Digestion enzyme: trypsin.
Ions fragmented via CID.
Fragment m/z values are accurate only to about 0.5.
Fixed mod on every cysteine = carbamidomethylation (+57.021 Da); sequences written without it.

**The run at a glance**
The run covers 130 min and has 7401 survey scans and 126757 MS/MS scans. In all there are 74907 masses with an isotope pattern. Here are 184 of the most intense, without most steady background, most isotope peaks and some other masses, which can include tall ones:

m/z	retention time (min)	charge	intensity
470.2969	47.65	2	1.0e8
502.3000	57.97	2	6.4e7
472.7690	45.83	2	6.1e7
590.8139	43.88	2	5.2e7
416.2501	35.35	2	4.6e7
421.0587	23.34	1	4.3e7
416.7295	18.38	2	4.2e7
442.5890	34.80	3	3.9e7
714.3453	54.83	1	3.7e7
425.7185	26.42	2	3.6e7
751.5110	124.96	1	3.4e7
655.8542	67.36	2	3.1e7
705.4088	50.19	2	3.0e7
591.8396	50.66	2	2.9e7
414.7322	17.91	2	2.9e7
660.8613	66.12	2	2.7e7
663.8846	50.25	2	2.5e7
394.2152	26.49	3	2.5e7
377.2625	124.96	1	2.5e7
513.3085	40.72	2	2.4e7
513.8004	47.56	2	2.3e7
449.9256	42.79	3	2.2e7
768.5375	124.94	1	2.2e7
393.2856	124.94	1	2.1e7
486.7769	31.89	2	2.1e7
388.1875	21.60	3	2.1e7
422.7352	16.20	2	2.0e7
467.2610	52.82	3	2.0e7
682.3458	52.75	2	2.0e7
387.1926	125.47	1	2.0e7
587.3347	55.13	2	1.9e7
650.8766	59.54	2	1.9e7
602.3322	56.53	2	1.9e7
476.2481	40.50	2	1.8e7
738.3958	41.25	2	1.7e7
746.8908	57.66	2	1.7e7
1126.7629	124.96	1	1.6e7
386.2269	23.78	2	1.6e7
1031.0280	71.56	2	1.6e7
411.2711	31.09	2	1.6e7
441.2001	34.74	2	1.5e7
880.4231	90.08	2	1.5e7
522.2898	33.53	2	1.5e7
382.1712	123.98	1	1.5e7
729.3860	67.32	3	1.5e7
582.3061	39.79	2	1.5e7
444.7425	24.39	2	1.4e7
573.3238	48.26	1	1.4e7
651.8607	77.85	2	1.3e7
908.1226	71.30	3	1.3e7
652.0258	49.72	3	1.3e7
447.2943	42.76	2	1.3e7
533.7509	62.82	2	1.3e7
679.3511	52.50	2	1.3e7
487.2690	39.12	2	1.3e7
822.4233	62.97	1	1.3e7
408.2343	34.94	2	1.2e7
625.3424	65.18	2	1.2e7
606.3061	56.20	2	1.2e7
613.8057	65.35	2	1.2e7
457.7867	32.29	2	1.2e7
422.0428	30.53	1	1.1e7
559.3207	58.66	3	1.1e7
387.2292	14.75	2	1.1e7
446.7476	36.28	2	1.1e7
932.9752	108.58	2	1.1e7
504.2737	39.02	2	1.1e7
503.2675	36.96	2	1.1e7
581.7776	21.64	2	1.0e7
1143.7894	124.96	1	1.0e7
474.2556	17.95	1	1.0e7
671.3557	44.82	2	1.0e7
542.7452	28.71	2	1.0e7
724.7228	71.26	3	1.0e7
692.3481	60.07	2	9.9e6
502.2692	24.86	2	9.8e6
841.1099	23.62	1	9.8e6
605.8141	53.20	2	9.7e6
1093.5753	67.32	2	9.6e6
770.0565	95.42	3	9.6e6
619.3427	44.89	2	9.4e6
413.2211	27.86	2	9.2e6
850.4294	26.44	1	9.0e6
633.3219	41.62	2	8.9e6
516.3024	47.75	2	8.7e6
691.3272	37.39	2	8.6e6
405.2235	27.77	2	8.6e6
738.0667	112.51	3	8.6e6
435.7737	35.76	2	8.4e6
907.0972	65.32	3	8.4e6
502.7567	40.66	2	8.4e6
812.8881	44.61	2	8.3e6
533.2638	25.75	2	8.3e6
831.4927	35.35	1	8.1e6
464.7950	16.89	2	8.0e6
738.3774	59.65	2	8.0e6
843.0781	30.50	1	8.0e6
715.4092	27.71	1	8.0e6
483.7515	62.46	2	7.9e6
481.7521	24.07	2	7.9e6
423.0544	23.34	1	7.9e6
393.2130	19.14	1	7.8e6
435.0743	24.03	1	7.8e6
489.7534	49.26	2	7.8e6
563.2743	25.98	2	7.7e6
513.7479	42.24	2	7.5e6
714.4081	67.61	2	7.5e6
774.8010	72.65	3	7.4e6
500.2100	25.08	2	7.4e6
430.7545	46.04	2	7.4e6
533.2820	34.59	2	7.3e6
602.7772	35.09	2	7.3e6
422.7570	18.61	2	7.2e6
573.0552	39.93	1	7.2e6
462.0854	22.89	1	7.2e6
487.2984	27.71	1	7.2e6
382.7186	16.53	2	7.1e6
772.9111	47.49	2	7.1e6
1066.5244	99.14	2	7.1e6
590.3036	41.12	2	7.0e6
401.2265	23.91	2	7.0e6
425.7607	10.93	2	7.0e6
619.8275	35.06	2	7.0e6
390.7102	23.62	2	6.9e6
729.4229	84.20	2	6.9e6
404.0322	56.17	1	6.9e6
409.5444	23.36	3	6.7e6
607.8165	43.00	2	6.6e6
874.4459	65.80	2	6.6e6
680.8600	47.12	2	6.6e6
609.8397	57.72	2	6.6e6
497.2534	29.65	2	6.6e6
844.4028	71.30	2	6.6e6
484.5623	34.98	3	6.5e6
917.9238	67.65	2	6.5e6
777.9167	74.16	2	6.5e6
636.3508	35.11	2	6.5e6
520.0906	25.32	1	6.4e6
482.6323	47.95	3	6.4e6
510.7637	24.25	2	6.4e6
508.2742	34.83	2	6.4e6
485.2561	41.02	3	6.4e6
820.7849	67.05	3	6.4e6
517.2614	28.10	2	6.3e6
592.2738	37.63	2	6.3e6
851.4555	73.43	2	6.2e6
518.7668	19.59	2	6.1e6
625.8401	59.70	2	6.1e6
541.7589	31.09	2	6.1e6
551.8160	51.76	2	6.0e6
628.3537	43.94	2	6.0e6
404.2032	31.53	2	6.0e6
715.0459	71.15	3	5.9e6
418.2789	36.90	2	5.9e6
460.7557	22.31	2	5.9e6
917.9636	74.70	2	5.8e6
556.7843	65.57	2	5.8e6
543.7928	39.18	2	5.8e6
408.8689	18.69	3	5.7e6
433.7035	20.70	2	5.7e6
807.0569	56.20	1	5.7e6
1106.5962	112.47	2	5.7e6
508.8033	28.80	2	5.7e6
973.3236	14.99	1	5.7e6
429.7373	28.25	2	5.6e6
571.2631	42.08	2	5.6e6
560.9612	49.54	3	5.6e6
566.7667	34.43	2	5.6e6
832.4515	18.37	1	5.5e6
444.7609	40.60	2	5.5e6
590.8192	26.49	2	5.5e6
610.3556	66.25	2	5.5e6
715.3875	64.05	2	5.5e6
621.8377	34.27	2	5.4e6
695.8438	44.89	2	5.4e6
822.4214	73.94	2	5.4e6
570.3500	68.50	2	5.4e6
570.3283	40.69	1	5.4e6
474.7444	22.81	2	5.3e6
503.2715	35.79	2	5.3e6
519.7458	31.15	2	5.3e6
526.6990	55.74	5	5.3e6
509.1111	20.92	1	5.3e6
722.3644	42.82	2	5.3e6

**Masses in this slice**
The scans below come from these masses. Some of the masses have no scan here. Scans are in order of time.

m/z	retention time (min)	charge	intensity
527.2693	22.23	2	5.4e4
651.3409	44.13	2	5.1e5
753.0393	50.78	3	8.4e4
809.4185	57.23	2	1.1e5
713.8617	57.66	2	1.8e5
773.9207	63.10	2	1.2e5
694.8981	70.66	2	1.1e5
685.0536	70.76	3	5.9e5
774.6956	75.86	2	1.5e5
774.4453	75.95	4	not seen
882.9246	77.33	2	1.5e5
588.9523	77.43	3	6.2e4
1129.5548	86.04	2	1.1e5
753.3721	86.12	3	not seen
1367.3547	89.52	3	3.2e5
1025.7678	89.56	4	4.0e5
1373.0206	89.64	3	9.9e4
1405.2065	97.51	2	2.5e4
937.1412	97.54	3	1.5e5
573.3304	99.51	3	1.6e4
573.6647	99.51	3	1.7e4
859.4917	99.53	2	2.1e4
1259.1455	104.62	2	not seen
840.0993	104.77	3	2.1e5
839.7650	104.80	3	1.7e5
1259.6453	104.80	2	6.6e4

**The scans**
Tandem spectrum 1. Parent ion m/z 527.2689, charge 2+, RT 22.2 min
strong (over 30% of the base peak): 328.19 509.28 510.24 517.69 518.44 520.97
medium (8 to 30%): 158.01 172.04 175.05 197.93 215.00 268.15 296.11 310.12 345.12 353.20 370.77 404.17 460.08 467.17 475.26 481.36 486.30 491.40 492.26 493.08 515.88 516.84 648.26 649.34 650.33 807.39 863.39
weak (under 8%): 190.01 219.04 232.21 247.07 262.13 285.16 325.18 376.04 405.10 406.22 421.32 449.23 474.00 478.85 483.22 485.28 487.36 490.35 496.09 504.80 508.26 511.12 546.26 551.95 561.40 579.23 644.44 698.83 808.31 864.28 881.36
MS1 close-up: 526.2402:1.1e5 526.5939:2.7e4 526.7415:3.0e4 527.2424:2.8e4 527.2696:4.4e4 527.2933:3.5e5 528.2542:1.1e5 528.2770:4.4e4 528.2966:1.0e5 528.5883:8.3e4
Possible peptides: {"VFSSSAAAASR": "fairly high, 85%", "anything else": "very low, 15%"}
Assigned peaks: [(158.01, "y1-NH3"), (175.05, "y1"), (219.04, "a2"), (247.07, "b2"), (262.13, "y2"), (404.17, "y4"), (405.10, "y4 isotope"), (421.32, "b4"), (475.26, "y5"), (490.35, "b5-H2O"), (508.26, "b5"), (518.44, "parent-H2O²⁺"), (546.26, "y6"), (579.23, "b6"), (807.39, "y9"), (808.31, "y9 isotope")]

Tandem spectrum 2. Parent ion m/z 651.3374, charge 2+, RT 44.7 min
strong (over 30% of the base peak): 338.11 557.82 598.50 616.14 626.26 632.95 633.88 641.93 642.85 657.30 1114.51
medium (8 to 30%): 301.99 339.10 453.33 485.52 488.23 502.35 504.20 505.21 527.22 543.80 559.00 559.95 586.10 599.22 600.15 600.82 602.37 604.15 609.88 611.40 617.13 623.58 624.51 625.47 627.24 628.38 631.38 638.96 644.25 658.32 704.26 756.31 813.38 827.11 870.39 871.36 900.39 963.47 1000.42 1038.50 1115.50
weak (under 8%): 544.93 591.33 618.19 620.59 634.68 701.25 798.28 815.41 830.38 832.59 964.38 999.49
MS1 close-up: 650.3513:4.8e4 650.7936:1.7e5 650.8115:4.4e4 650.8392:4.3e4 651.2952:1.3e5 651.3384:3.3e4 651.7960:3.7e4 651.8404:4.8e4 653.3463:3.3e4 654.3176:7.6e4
Possible peptides: {"ALGDLQSLQNDK": "medium, 65%", "anything else": "very low, 35%"}
Assigned peaks: [(504.20, "y4"), (599.22, "y5-H2O"), (616.14, "y11²⁺"), (641.93, "parent-H2O²⁺"), (704.26, "y6"), (798.28, "b8"), (815.41, "y7-NH3"), (832.59, "y7")]

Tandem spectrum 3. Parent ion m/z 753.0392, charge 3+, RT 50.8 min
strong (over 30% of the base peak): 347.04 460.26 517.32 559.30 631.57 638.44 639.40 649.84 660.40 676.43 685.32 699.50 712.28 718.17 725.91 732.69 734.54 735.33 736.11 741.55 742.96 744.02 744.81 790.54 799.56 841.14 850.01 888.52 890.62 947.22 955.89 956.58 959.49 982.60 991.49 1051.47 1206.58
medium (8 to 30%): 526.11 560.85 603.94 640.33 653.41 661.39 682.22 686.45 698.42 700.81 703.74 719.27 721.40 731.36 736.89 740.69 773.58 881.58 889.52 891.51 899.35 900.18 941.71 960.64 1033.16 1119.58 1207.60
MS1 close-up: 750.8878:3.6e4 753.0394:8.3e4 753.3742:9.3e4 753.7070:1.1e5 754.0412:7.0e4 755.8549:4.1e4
Possible peptides: {"AAVHSACGPTVSCADITVLATR": "high, 99%"}
Assigned peaks: [(347.04, "y3"), (460.26, "y4"), (526.11, "b11²⁺"), (559.30, "y5"), (603.94, "y11²⁺"), (649.84, "b13²⁺"), (653.41, "y12²⁺"), (660.40, "y6"), (661.39, "y6 isotope"), (685.32, "b14²⁺"), (703.74, "y13²⁺"), (742.96, "b15²⁺"), (773.58, "y7"), (799.56, "b16²⁺"), (850.01, "b17²⁺"), (888.52, "y8"), (889.52, "y8 isotope"), (899.35, "b18²⁺"), (955.89, "b19²⁺"), (959.49, "y9"), (960.64, "y9 isotope"), (991.49, "b20²⁺"), (1033.16, "b21-H2O²⁺"), (1051.47, "b11"), (1119.58, "y10"), (1206.58, "y11"), (1207.60, "y11 isotope")]

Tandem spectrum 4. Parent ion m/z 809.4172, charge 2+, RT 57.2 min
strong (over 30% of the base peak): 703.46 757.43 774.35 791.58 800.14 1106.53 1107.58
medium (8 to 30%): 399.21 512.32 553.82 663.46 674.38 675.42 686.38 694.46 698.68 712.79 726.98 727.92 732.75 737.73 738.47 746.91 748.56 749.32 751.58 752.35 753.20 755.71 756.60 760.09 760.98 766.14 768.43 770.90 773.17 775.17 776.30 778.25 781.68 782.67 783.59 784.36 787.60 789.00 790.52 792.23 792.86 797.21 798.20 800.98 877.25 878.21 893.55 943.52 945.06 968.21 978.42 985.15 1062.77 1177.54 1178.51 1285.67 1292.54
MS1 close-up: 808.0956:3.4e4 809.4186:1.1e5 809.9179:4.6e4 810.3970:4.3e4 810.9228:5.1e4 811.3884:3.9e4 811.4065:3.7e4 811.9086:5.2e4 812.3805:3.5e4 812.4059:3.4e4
Possible peptides: {"VLLDAPCTGTGTVWK": "high, 99%"}
Assigned peaks: [(512.32, "b5"), (553.82, "y10²⁺"), (674.38, "y6-NH3"), (703.46, "y13²⁺"), (748.56, "y7"), (760.09, "y14²⁺"), (800.14, "parent-H2O²⁺"), (1106.53, "y10"), (1107.58, "y10 isotope"), (1177.54, "y11"), (1178.51, "y11 isotope"), (1285.67, "b13"), (1292.54, "y12")]

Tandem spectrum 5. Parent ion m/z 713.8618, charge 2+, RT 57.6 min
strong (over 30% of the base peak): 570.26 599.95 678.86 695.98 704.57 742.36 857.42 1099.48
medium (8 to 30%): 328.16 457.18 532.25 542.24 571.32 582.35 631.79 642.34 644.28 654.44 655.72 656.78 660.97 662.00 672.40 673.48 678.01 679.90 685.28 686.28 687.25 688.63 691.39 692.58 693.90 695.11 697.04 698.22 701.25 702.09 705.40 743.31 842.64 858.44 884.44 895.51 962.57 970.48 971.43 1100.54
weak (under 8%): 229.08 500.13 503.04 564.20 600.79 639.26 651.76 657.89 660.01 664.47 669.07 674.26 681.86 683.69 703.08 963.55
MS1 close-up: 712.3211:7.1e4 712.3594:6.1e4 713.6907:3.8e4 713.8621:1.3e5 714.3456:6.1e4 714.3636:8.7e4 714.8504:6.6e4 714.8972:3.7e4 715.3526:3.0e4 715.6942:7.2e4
Possible peptides: {"DLVEIDPINNER": "high, 99%"}
Assigned peaks: [(229.08, "b2"), (328.16, "b3"), (457.18, "b4"), (532.25, "y4"), (542.24, "a5"), (570.26, "b5"), (571.32, "b5 isotope"), (599.95, "y10²⁺"), (685.28, "b6"), (704.57, "parent-H2O²⁺"), (742.36, "y6"), (743.31, "y6 isotope"), (857.42, "y7"), (858.44, "y7 isotope"), (895.51, "b8"), (970.48, "y8"), (971.43, "y8 isotope"), (1099.48, "y9"), (1100.54, "y9 isotope")]

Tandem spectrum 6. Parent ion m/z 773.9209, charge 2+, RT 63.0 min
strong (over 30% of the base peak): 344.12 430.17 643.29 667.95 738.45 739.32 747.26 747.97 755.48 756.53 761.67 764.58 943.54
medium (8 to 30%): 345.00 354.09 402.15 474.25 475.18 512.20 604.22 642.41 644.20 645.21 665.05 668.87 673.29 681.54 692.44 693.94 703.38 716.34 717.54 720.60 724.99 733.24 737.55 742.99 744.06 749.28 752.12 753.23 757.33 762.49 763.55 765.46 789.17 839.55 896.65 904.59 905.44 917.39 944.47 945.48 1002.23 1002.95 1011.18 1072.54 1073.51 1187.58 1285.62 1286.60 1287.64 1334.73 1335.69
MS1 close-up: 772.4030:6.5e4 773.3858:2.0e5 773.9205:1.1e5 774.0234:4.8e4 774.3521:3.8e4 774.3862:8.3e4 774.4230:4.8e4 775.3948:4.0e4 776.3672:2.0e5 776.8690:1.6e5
Possible peptides: {"LVFDEPESGVTIIK": "high, 99%"}
Assigned peaks: [(474.25, "y4"), (604.22, "b5"), (667.95, "y12²⁺"), (673.29, "a6"), (717.54, "y7"), (764.58, "parent-H2O²⁺"), (917.39, "b8"), (943.54, "y9"), (944.47, "y9 isotope"), (1072.54, "y10"), (1073.51, "b10"), (1187.58, "y11"), (1334.73, "y12"), (1335.69, "y12 isotope")]

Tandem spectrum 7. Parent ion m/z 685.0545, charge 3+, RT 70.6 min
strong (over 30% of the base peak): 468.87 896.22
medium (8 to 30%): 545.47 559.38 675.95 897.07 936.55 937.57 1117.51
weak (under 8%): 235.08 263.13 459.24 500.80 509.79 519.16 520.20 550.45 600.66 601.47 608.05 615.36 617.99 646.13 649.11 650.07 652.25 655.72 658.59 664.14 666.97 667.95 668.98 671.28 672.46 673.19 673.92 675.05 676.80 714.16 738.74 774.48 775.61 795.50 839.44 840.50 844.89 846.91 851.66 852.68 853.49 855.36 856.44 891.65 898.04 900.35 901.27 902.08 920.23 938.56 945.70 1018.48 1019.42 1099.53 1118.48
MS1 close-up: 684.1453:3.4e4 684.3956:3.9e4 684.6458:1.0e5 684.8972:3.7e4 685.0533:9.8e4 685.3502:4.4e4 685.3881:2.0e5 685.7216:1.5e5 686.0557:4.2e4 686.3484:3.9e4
Possible peptides: {"YVSGDLFHVVPPAQAVLLK": "high, 99%"}
Assigned peaks: [(235.08, "a2"), (263.13, "b2"), (468.87, "y9²⁺"), (559.38, "b10²⁺"), (608.05, "b11²⁺"), (671.28, "y6"), (839.44, "y8"), (852.68, "y16²⁺"), (896.22, "y17²⁺"), (936.55, "y9"), (937.57, "y9 isotope"), (1018.48, "b9"), (1019.42, "b9 isotope"), (1117.51, "b10"), (1118.48, "b10 isotope")]

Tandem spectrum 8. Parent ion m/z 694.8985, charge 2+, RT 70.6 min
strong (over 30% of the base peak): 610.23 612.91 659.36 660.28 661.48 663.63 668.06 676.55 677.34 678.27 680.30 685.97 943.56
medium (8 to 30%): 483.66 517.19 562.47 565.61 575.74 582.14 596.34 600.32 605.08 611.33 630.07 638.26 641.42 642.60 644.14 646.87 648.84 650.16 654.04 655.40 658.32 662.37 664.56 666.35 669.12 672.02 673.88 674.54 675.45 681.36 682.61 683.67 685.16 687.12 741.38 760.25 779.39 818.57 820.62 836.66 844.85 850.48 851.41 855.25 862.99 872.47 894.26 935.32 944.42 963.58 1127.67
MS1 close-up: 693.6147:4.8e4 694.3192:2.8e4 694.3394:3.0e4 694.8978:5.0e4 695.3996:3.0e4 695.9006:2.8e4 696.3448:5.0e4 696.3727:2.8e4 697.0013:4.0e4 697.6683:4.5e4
Possible peptides: {"GPASLLAVYAIASR": "high, 99%"}
Assigned peaks: [(517.19, "y5"), (610.23, "b7"), (666.35, "y13²⁺"), (680.30, "y6"), (685.97, "parent-H2O²⁺"), (779.39, "y7"), (850.48, "y8"), (851.41, "y8 isotope"), (872.47, "b9"), (943.56, "b10"), (944.42, "b10 isotope"), (963.58, "y9"), (1127.67, "b12")]

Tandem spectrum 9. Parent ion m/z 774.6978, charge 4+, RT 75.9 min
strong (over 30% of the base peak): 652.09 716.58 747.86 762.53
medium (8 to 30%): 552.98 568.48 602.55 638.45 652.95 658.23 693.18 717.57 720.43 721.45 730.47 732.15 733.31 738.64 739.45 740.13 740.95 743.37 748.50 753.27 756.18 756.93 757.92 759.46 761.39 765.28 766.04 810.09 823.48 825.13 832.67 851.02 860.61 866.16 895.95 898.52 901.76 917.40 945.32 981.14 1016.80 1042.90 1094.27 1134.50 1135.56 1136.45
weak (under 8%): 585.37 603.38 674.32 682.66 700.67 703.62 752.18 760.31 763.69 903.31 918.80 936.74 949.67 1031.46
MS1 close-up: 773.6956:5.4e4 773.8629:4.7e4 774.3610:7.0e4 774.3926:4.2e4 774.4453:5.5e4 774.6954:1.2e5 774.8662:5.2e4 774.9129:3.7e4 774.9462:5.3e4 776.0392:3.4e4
Possible peptides: {"QAIVDKNPVVASAALVSGIHLLQANPEIVK selected as M+1": "low, 50%", "anything else": "low, 50%"}
Assigned peaks: [(568.48, "b11²⁺ or y5-NH3"), (585.37, "y5"), (716.58, "y13²⁺"), (739.45, "b15²⁺"), (832.67, "b17²⁺"), (866.16, "y16²⁺"), (898.52, "y8"), (901.76, "y17²⁺"), (1042.90, "b21²⁺"), (1135.56, "b11"), (1136.45, "b11 isotope")]

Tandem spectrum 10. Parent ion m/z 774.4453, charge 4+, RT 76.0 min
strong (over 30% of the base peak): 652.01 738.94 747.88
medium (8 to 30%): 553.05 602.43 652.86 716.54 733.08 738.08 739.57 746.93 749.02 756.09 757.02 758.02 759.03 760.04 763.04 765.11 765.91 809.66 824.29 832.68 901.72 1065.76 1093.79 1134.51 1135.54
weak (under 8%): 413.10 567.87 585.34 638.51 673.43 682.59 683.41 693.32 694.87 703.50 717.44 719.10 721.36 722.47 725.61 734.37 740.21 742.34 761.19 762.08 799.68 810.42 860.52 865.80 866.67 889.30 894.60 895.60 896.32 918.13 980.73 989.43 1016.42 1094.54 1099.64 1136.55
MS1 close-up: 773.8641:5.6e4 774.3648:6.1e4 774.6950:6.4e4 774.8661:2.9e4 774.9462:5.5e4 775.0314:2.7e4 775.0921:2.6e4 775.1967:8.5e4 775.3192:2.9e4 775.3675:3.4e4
Possible peptides: {"QAIVDKNPVVASAALVSGIHLLQANPEIVK": "high, 99%"}
Assigned peaks: [(585.34, "y5"), (716.54, "y13²⁺"), (738.94, "b15²⁺"), (760.04, "y14²⁺"), (809.66, "y15²⁺"), (832.68, "b17²⁺"), (901.72, "y17²⁺"), (980.73, "y19²⁺"), (1065.76, "y21²⁺")]

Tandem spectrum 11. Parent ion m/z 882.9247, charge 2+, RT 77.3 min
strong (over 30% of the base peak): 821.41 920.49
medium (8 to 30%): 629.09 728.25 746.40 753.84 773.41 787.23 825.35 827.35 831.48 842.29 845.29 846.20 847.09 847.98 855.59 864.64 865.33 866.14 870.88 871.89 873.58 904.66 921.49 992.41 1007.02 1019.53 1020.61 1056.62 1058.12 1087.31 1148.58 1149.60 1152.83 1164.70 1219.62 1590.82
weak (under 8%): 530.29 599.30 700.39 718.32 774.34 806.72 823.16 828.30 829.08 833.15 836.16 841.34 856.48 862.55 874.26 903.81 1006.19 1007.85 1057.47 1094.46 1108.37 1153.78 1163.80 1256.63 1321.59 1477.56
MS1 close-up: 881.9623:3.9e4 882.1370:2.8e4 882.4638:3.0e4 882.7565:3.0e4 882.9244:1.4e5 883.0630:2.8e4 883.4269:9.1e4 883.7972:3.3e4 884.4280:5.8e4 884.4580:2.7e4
Possible peptides: {"EEWTAEVFDQELLR": "high, 99%"}
Assigned peaks: [(530.29, "y4"), (599.30, "b5-H2O"), (718.32, "a6"), (728.25, "b6-H2O"), (746.40, "b6"), (753.84, "y12²⁺"), (773.41, "y6"), (774.34, "y6 isotope"), (827.35, "b7-H2O"), (828.30, "b7-H2O isotope"), (845.29, "b7"), (846.20, "b7 isotope"), (920.49, "y7"), (921.49, "y7 isotope"), (992.41, "b8"), (1019.53, "y8"), (1020.61, "y8 isotope"), (1148.58, "y9"), (1149.60, "y9 isotope"), (1219.62, "y10"), (1477.56, "b12"), (1590.82, "b13")]

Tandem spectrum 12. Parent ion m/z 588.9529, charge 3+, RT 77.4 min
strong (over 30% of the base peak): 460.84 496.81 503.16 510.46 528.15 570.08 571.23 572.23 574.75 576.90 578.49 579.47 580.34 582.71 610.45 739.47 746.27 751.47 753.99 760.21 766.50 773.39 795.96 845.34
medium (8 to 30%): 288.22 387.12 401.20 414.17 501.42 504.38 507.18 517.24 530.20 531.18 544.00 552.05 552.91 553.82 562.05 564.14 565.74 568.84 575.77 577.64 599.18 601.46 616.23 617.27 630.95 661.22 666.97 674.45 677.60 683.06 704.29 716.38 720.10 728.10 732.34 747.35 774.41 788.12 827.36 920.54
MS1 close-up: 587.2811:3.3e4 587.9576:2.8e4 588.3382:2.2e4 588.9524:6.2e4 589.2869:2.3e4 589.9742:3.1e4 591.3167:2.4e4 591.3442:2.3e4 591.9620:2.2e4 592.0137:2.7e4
Same neutral mass as scan 11, at another charge and at about the same time. The peaks in common include that scan's b6, b7, y4, y6, y7 and y12²⁺.
Possible peptides: {"EEWTAEVFDQELLR": "high, 99%"}
Assigned peaks: [(288.22, "y2"), (401.20, "y3"), (460.84, "y7²⁺"), (496.81, "b8²⁺"), (510.46, "y8²⁺"), (530.20, "y4"), (574.75, "y9²⁺"), (599.18, "b5-H2O"), (610.45, "y10²⁺"), (617.27, "b5"), (661.22, "y11²⁺"), (683.06, "b11²⁺"), (739.47, "b12²⁺"), (746.27, "b6"), (747.35, "b6 isotope"), (753.99, "y12²⁺"), (773.39, "y6"), (774.41, "y6 isotope"), (795.96, "b13²⁺"), (845.34, "b7"), (920.54, "y7")]

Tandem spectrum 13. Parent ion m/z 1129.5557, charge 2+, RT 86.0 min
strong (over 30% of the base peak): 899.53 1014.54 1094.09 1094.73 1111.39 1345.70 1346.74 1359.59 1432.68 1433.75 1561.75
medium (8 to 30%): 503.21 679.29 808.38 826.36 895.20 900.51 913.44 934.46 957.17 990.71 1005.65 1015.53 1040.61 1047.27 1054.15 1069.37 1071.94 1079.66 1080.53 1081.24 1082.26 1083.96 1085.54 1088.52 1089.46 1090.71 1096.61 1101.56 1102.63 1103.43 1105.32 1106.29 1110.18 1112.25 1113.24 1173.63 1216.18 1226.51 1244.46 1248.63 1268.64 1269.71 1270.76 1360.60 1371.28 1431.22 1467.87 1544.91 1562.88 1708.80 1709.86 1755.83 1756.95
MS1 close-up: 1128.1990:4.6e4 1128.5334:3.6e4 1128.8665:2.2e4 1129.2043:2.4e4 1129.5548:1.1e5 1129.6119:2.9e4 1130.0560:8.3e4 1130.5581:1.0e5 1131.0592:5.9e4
Possible peptides: {"FTMGLFESPYADPSLVGELGK": "high, 99%"}
Assigned peaks: [(503.21, "y5"), (679.29, "b6-H2O"), (808.38, "b7-H2O"), (826.36, "b7"), (899.53, "y9"), (900.51, "y9 isotope"), (913.44, "b8"), (1005.65, "y19²⁺"), (1014.54, "y10"), (1015.53, "y10 isotope"), (1085.54, "y11"), (1173.63, "b10"), (1226.51, "b11-H2O"), (1244.46, "b11"), (1248.63, "y12"), (1345.70, "y13"), (1346.74, "y13 isotope"), (1359.59, "b12"), (1360.60, "b12 isotope"), (1432.68, "y14"), (1433.75, "y14 isotope"), (1561.75, "y15"), (1562.88, "y15 isotope"), (1708.80, "y16"), (1709.86, "y16 isotope"), (1755.83, "b16"), (1756.95, "b16 isotope")]

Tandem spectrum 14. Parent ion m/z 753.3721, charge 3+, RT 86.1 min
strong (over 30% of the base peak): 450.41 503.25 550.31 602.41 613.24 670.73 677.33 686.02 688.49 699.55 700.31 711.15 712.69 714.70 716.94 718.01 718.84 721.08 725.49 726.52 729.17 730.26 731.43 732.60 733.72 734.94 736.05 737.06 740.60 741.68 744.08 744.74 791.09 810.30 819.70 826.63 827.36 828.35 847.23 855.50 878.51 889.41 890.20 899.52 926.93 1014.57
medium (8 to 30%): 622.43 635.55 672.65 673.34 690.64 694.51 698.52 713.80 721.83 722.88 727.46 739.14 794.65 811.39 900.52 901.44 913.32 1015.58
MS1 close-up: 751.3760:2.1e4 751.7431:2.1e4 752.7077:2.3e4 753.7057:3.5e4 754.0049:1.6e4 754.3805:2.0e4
The same neutral mass as scan 13, in a different charge state and at about the same time. Recurring here: that scan's b8, y5, y9 and y10.
Possible peptides: {"FTMGLFESPYADPSLVGELGK": "fairly high, 90%"}
Assigned peaks: [(503.25, "y5"), (550.31, "b5"), (602.41, "y6"), (673.34, "y13²⁺"), (698.52, "y7-NH3"), (716.94, "y14²⁺"), (729.17, "b13²⁺"), (878.51, "b16²⁺"), (899.52, "y9"), (900.52, "y9 isotope"), (913.32, "b8"), (1014.57, "y10")]

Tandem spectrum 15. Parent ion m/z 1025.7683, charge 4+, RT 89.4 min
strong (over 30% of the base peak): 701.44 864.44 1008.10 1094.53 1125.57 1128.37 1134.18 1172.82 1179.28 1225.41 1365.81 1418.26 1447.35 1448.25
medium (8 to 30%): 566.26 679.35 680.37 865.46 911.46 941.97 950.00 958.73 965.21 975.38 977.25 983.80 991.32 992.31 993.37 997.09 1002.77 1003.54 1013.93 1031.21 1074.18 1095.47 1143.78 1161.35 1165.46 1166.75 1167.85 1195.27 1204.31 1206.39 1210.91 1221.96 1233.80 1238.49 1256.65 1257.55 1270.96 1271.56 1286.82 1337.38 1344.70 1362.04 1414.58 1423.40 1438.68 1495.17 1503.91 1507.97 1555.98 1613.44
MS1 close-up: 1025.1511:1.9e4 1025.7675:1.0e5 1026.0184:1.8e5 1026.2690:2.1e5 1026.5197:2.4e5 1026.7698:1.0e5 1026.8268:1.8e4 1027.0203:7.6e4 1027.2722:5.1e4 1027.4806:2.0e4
Possible peptides: {"TGSITQIPILTMPNDDITHPTPDLTGYITEGQIYIDR": "fairly high, 90%"}
Assigned peaks: [(566.26, "y4"), (679.35, "y5"), (701.44, "b7"), (864.44, "y7"), (865.46, "y7 isotope"), (911.46, "b9"), (993.37, "y8"), (1094.53, "y9"), (1095.47, "y9 isotope"), (1125.57, "b11"), (1134.18, "y30³⁺"), (1172.82, "b22²⁺"), (1256.65, "b12"), (1257.55, "b12 isotope"), (1286.82, "b24²⁺"), (1337.38, "b25²⁺"), (1365.81, "b26²⁺"), (1447.35, "b27²⁺"), (1503.91, "b28²⁺")]

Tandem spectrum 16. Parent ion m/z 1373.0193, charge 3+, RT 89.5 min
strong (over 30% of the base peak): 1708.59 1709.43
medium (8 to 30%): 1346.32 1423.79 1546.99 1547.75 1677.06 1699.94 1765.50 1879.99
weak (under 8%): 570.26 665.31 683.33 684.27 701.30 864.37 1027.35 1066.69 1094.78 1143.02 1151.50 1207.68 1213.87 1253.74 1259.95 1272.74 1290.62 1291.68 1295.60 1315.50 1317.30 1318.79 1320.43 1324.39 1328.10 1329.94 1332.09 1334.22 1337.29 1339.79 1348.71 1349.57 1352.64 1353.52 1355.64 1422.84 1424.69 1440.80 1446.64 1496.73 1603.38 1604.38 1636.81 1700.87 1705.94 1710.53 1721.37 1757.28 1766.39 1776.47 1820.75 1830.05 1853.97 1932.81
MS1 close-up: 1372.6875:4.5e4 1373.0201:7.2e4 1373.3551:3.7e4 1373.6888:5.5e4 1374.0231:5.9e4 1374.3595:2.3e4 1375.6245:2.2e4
Compared with scan 15, the neutral mass is about 16.99 Da heavier. Recurring here: scan 15's b7, y7 and y9.
Possible peptides: {"TGSITQIPILTM[Oxidation]PN[Deamidated]DDITHPTPDLTGYITEGQIYIDR": "medium, 75%", "anything else": "very low, 25%"}
Assigned peaks: [(683.33, "b7-H2O"), (701.30, "b7"), (864.37, "y7"), (1094.78, "y9"), (1207.68, "y10"), (1259.95, "y22²⁺"), (1272.74, "b12"), (1317.30, "y23²⁺"), (1496.73, "y26²⁺"), (1546.99, "y27²⁺"), (1699.94, "y30-H2O²⁺"), (1708.59, "y30²⁺"), (1765.50, "y31²⁺"), (1776.47, "b33²⁺"), (1853.97, "y16"), (1879.99, "y33²⁺")]

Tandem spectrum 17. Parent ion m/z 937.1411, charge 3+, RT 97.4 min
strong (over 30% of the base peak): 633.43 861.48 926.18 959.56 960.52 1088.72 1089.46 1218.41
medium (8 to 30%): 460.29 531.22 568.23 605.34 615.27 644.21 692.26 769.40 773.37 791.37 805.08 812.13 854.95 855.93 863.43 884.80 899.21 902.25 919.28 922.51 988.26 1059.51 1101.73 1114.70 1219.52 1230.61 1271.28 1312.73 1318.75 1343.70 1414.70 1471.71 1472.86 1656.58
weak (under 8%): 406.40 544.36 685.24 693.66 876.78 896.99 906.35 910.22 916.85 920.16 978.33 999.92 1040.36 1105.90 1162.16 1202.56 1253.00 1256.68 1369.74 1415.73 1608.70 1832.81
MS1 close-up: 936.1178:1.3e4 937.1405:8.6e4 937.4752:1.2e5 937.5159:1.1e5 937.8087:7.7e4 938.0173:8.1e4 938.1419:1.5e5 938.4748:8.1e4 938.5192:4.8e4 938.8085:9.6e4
Possible peptides: {"VATFTLPDLPYDFGALEPAVSGEIMR": "fairly high, 90%"}
Assigned peaks: [(531.22, "y4-NH3"), (605.34, "y5"), (615.27, "b6-H2O"), (633.43, "b6"), (692.26, "y6"), (769.40, "b14²⁺"), (773.37, "y7-H2O"), (791.37, "y7"), (805.08, "b15²⁺"), (861.48, "b16²⁺"), (926.18, "b17²⁺"), (959.56, "y9"), (960.52, "y9 isotope"), (1040.36, "y19²⁺"), (1059.51, "b20²⁺"), (1088.72, "y10"), (1089.46, "y20²⁺"), (1218.41, "b11"), (1219.52, "b11 isotope"), (1253.00, "b24²⁺"), (1312.73, "y13-NH3"), (1608.70, "b15"), (1832.81, "b17-H2O")]

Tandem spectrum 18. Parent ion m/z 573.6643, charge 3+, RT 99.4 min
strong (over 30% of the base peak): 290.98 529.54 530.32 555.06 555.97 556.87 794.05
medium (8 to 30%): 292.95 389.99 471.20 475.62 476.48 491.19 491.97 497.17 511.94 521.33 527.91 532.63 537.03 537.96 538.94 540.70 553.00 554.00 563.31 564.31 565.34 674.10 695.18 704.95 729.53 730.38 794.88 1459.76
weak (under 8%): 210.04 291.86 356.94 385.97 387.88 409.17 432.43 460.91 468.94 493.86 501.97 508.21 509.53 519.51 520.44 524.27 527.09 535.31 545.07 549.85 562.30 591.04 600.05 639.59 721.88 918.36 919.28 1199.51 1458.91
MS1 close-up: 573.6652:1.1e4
Possible peptides: {"IGEIPAIEEFVFLKL selected as M+1": "very low, 30%", "anything else": "medium, 70%"}
Assigned peaks: [(520.44, "y4"), (563.31, "b6-H2O"), (591.04, "b11-H2O²⁺"), (600.05, "b11²⁺"), (730.38, "b13²⁺"), (794.05, "b14²⁺"), (1458.91, "b13")]

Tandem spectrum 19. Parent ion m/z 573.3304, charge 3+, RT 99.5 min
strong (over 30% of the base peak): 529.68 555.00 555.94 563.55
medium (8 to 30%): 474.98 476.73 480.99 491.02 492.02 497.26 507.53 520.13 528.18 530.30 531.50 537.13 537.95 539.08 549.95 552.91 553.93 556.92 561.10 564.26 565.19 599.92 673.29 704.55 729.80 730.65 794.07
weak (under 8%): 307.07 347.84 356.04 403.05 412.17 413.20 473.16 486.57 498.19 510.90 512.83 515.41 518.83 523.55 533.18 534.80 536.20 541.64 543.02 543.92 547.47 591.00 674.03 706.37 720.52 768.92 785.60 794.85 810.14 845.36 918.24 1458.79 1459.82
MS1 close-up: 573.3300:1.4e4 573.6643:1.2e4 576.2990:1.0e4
Possible peptides: {"IGEIPAIEEFVFLKL": "fairly high, 90%"}
Assigned peaks: [(347.84, "b7²⁺"), (412.17, "b8²⁺"), (476.73, "b9²⁺"), (512.83, "y8²⁺"), (520.13, "y4"), (591.00, "b11-H2O²⁺"), (599.92, "b11²⁺"), (673.29, "b12²⁺"), (729.80, "b13²⁺"), (794.07, "b14²⁺ or y14-H2O²⁺"), (1458.79, "b13")]

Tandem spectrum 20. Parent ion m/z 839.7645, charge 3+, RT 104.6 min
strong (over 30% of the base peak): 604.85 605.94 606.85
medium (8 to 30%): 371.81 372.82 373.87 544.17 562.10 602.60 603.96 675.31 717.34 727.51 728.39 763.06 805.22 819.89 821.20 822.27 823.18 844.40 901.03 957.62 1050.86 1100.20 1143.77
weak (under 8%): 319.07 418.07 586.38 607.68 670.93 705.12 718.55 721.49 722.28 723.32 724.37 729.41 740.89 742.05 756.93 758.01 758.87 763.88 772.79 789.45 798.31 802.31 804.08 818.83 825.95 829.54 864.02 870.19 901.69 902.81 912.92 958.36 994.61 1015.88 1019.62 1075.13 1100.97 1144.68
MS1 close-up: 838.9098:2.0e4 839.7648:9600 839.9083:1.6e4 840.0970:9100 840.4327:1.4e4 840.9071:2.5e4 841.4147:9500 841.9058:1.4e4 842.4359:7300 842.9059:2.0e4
Possible peptides: {"AAGEIGSAAPEEASLVAYLIDAVSGR": "low, 60%", "anything else": "low, 40%"}
Assigned peaks: [(319.07, "y3"), (418.07, "y4"), (717.34, "y7"), (727.51, "b16²⁺"), (763.06, "b17²⁺"), (844.40, "b18²⁺"), (901.03, "b19²⁺"), (957.62, "b20²⁺ or y19-H2O²⁺"), (1050.86, "b22²⁺"), (1100.20, "b23²⁺"), (1143.77, "b24²⁺")]

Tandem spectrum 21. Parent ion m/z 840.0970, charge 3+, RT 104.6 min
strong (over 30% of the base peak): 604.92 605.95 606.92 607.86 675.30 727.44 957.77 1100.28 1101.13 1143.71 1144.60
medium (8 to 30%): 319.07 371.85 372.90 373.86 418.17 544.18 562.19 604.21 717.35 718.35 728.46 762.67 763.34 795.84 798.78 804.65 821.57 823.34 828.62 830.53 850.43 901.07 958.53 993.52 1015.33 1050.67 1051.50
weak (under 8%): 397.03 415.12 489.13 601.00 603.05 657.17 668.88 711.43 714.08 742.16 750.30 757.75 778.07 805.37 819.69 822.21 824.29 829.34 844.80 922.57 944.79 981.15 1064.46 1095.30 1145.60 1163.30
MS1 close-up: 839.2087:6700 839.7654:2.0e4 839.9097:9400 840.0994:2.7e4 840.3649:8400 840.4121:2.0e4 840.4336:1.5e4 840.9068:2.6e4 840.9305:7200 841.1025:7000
Possible peptides: {"AAGEIGSAAPEEASLVAYLIDAVSGR selected as M+1": "fairly high, 90%"}
Assigned peaks: [(319.07, "y3"), (418.17, "y4"), (489.13, "y5"), (604.21, "y6"), (657.17, "b8"), (668.88, "b15-H2O²⁺"), (717.35, "y7"), (718.35, "y7 isotope"), (727.44, "b16²⁺"), (763.34, "b17²⁺"), (830.53, "y8"), (901.07, "b19²⁺"), (957.77, "b20²⁺"), (993.52, "y9"), (1015.33, "b21²⁺"), (1050.67, "b22²⁺"), (1064.46, "y10"), (1095.30, "y22²⁺"), (1100.28, "b23²⁺"), (1143.71, "b24²⁺")]

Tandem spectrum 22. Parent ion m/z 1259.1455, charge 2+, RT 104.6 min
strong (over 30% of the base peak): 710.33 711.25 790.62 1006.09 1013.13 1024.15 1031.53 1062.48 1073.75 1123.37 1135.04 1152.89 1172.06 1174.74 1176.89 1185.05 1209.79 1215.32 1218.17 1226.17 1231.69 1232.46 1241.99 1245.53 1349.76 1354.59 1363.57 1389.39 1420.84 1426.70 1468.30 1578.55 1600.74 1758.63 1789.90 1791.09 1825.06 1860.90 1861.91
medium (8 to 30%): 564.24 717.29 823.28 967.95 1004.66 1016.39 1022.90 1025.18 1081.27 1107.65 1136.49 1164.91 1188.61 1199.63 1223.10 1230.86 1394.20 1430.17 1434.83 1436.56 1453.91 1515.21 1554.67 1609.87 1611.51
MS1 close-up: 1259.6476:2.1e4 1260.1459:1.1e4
Possible peptides: {"AAGEIGSAAPEEASLVAYLIDAVSGR": "fairly high, 90%"}
Assigned peaks: [(710.33, "b9-H2O"), (717.29, "y7"), (1136.49, "b13-H2O"), (1354.59, "b15"), (1363.57, "y13"), (1434.83, "y14"), (1453.91, "b16"), (1789.90, "y17"), (1791.09, "y17 isotope"), (1860.90, "y18"), (1861.91, "y18 isotope")]

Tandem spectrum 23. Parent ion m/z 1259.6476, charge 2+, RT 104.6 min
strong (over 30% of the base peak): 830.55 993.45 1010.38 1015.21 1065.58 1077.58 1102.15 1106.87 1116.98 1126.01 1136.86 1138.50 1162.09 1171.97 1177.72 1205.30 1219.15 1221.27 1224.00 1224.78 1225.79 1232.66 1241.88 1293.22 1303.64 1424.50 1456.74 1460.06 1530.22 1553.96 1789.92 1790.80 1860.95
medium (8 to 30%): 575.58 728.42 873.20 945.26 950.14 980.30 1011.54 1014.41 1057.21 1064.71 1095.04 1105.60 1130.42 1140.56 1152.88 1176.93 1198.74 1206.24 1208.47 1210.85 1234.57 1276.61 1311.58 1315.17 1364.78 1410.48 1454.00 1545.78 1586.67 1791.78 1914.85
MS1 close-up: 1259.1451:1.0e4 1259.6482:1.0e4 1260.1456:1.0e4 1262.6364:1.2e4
Possible peptides: {"AAGEIGSAAPEEASLVAYLIDAVSGR selected as M+1": "medium, 75%", "anything else": "very low, 25%"}
Assigned peaks: [(728.42, "b9"), (830.55, "y8"), (993.45, "y9"), (1010.38, "y20²⁺"), (1064.71, "y10"), (1065.58, "b12-H2O"), (1095.04, "y22²⁺"), (1224.00, "y25²⁺"), (1276.61, "y12"), (1545.78, "y15-H2O"), (1789.92, "y17"), (1790.80, "y17 isotope"), (1860.95, "y18"), (1914.85, "y19-NH3")]

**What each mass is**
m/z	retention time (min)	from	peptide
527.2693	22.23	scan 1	VFSSSAAAASR
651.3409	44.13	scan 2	ALGDLQSLQNDK (uncertain)
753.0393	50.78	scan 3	AAVHSACGPTVSCADITVLATR
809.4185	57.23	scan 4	VLLDAPCTGTGTVWK
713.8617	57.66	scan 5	DLVEIDPINNER
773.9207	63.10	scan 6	LVFDEPESGVTIIK
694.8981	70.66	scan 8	GPASLLAVYAIASR
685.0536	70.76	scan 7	YVSGDLFHVVPPAQAVLLK
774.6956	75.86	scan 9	QAIVDKNPVVASAALVSGIHLLQANPEIVK selected as M+1 (only a guess)
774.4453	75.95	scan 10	QAIVDKNPVVASAALVSGIHLLQANPEIVK
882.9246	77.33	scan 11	EEWTAEVFDQELLR
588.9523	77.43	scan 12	EEWTAEVFDQELLR
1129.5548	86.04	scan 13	FTMGLFESPYADPSLVGELGK
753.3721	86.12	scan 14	FTMGLFESPYADPSLVGELGK
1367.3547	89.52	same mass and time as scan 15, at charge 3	TGSITQIPILTMPNDDITHPTPDLTGYITEGQIYIDR
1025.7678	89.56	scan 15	TGSITQIPILTMPNDDITHPTPDLTGYITEGQIYIDR
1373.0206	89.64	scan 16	TGSITQIPILTM[Oxidation]PN[Deamidated]DDITHPTPDLTGYITEGQIYIDR (uncertain)
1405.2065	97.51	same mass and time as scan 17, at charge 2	VATFTLPDLPYDFGALEPAVSGEIMR
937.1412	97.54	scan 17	VATFTLPDLPYDFGALEPAVSGEIMR
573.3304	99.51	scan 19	IGEIPAIEEFVFLKL
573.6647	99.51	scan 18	IGEIPAIEEFVFLKL selected as M+1 (only a guess)
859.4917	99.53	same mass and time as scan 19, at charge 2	IGEIPAIEEFVFLKL
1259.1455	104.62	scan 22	AAGEIGSAAPEEASLVAYLIDAVSGR
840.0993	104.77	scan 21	AAGEIGSAAPEEASLVAYLIDAVSGR selected as M+1
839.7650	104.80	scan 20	AAGEIGSAAPEEASLVAYLIDAVSGR (uncertain)
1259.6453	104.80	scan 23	AAGEIGSAAPEEASLVAYLIDAVSGR selected as M+1 (uncertain)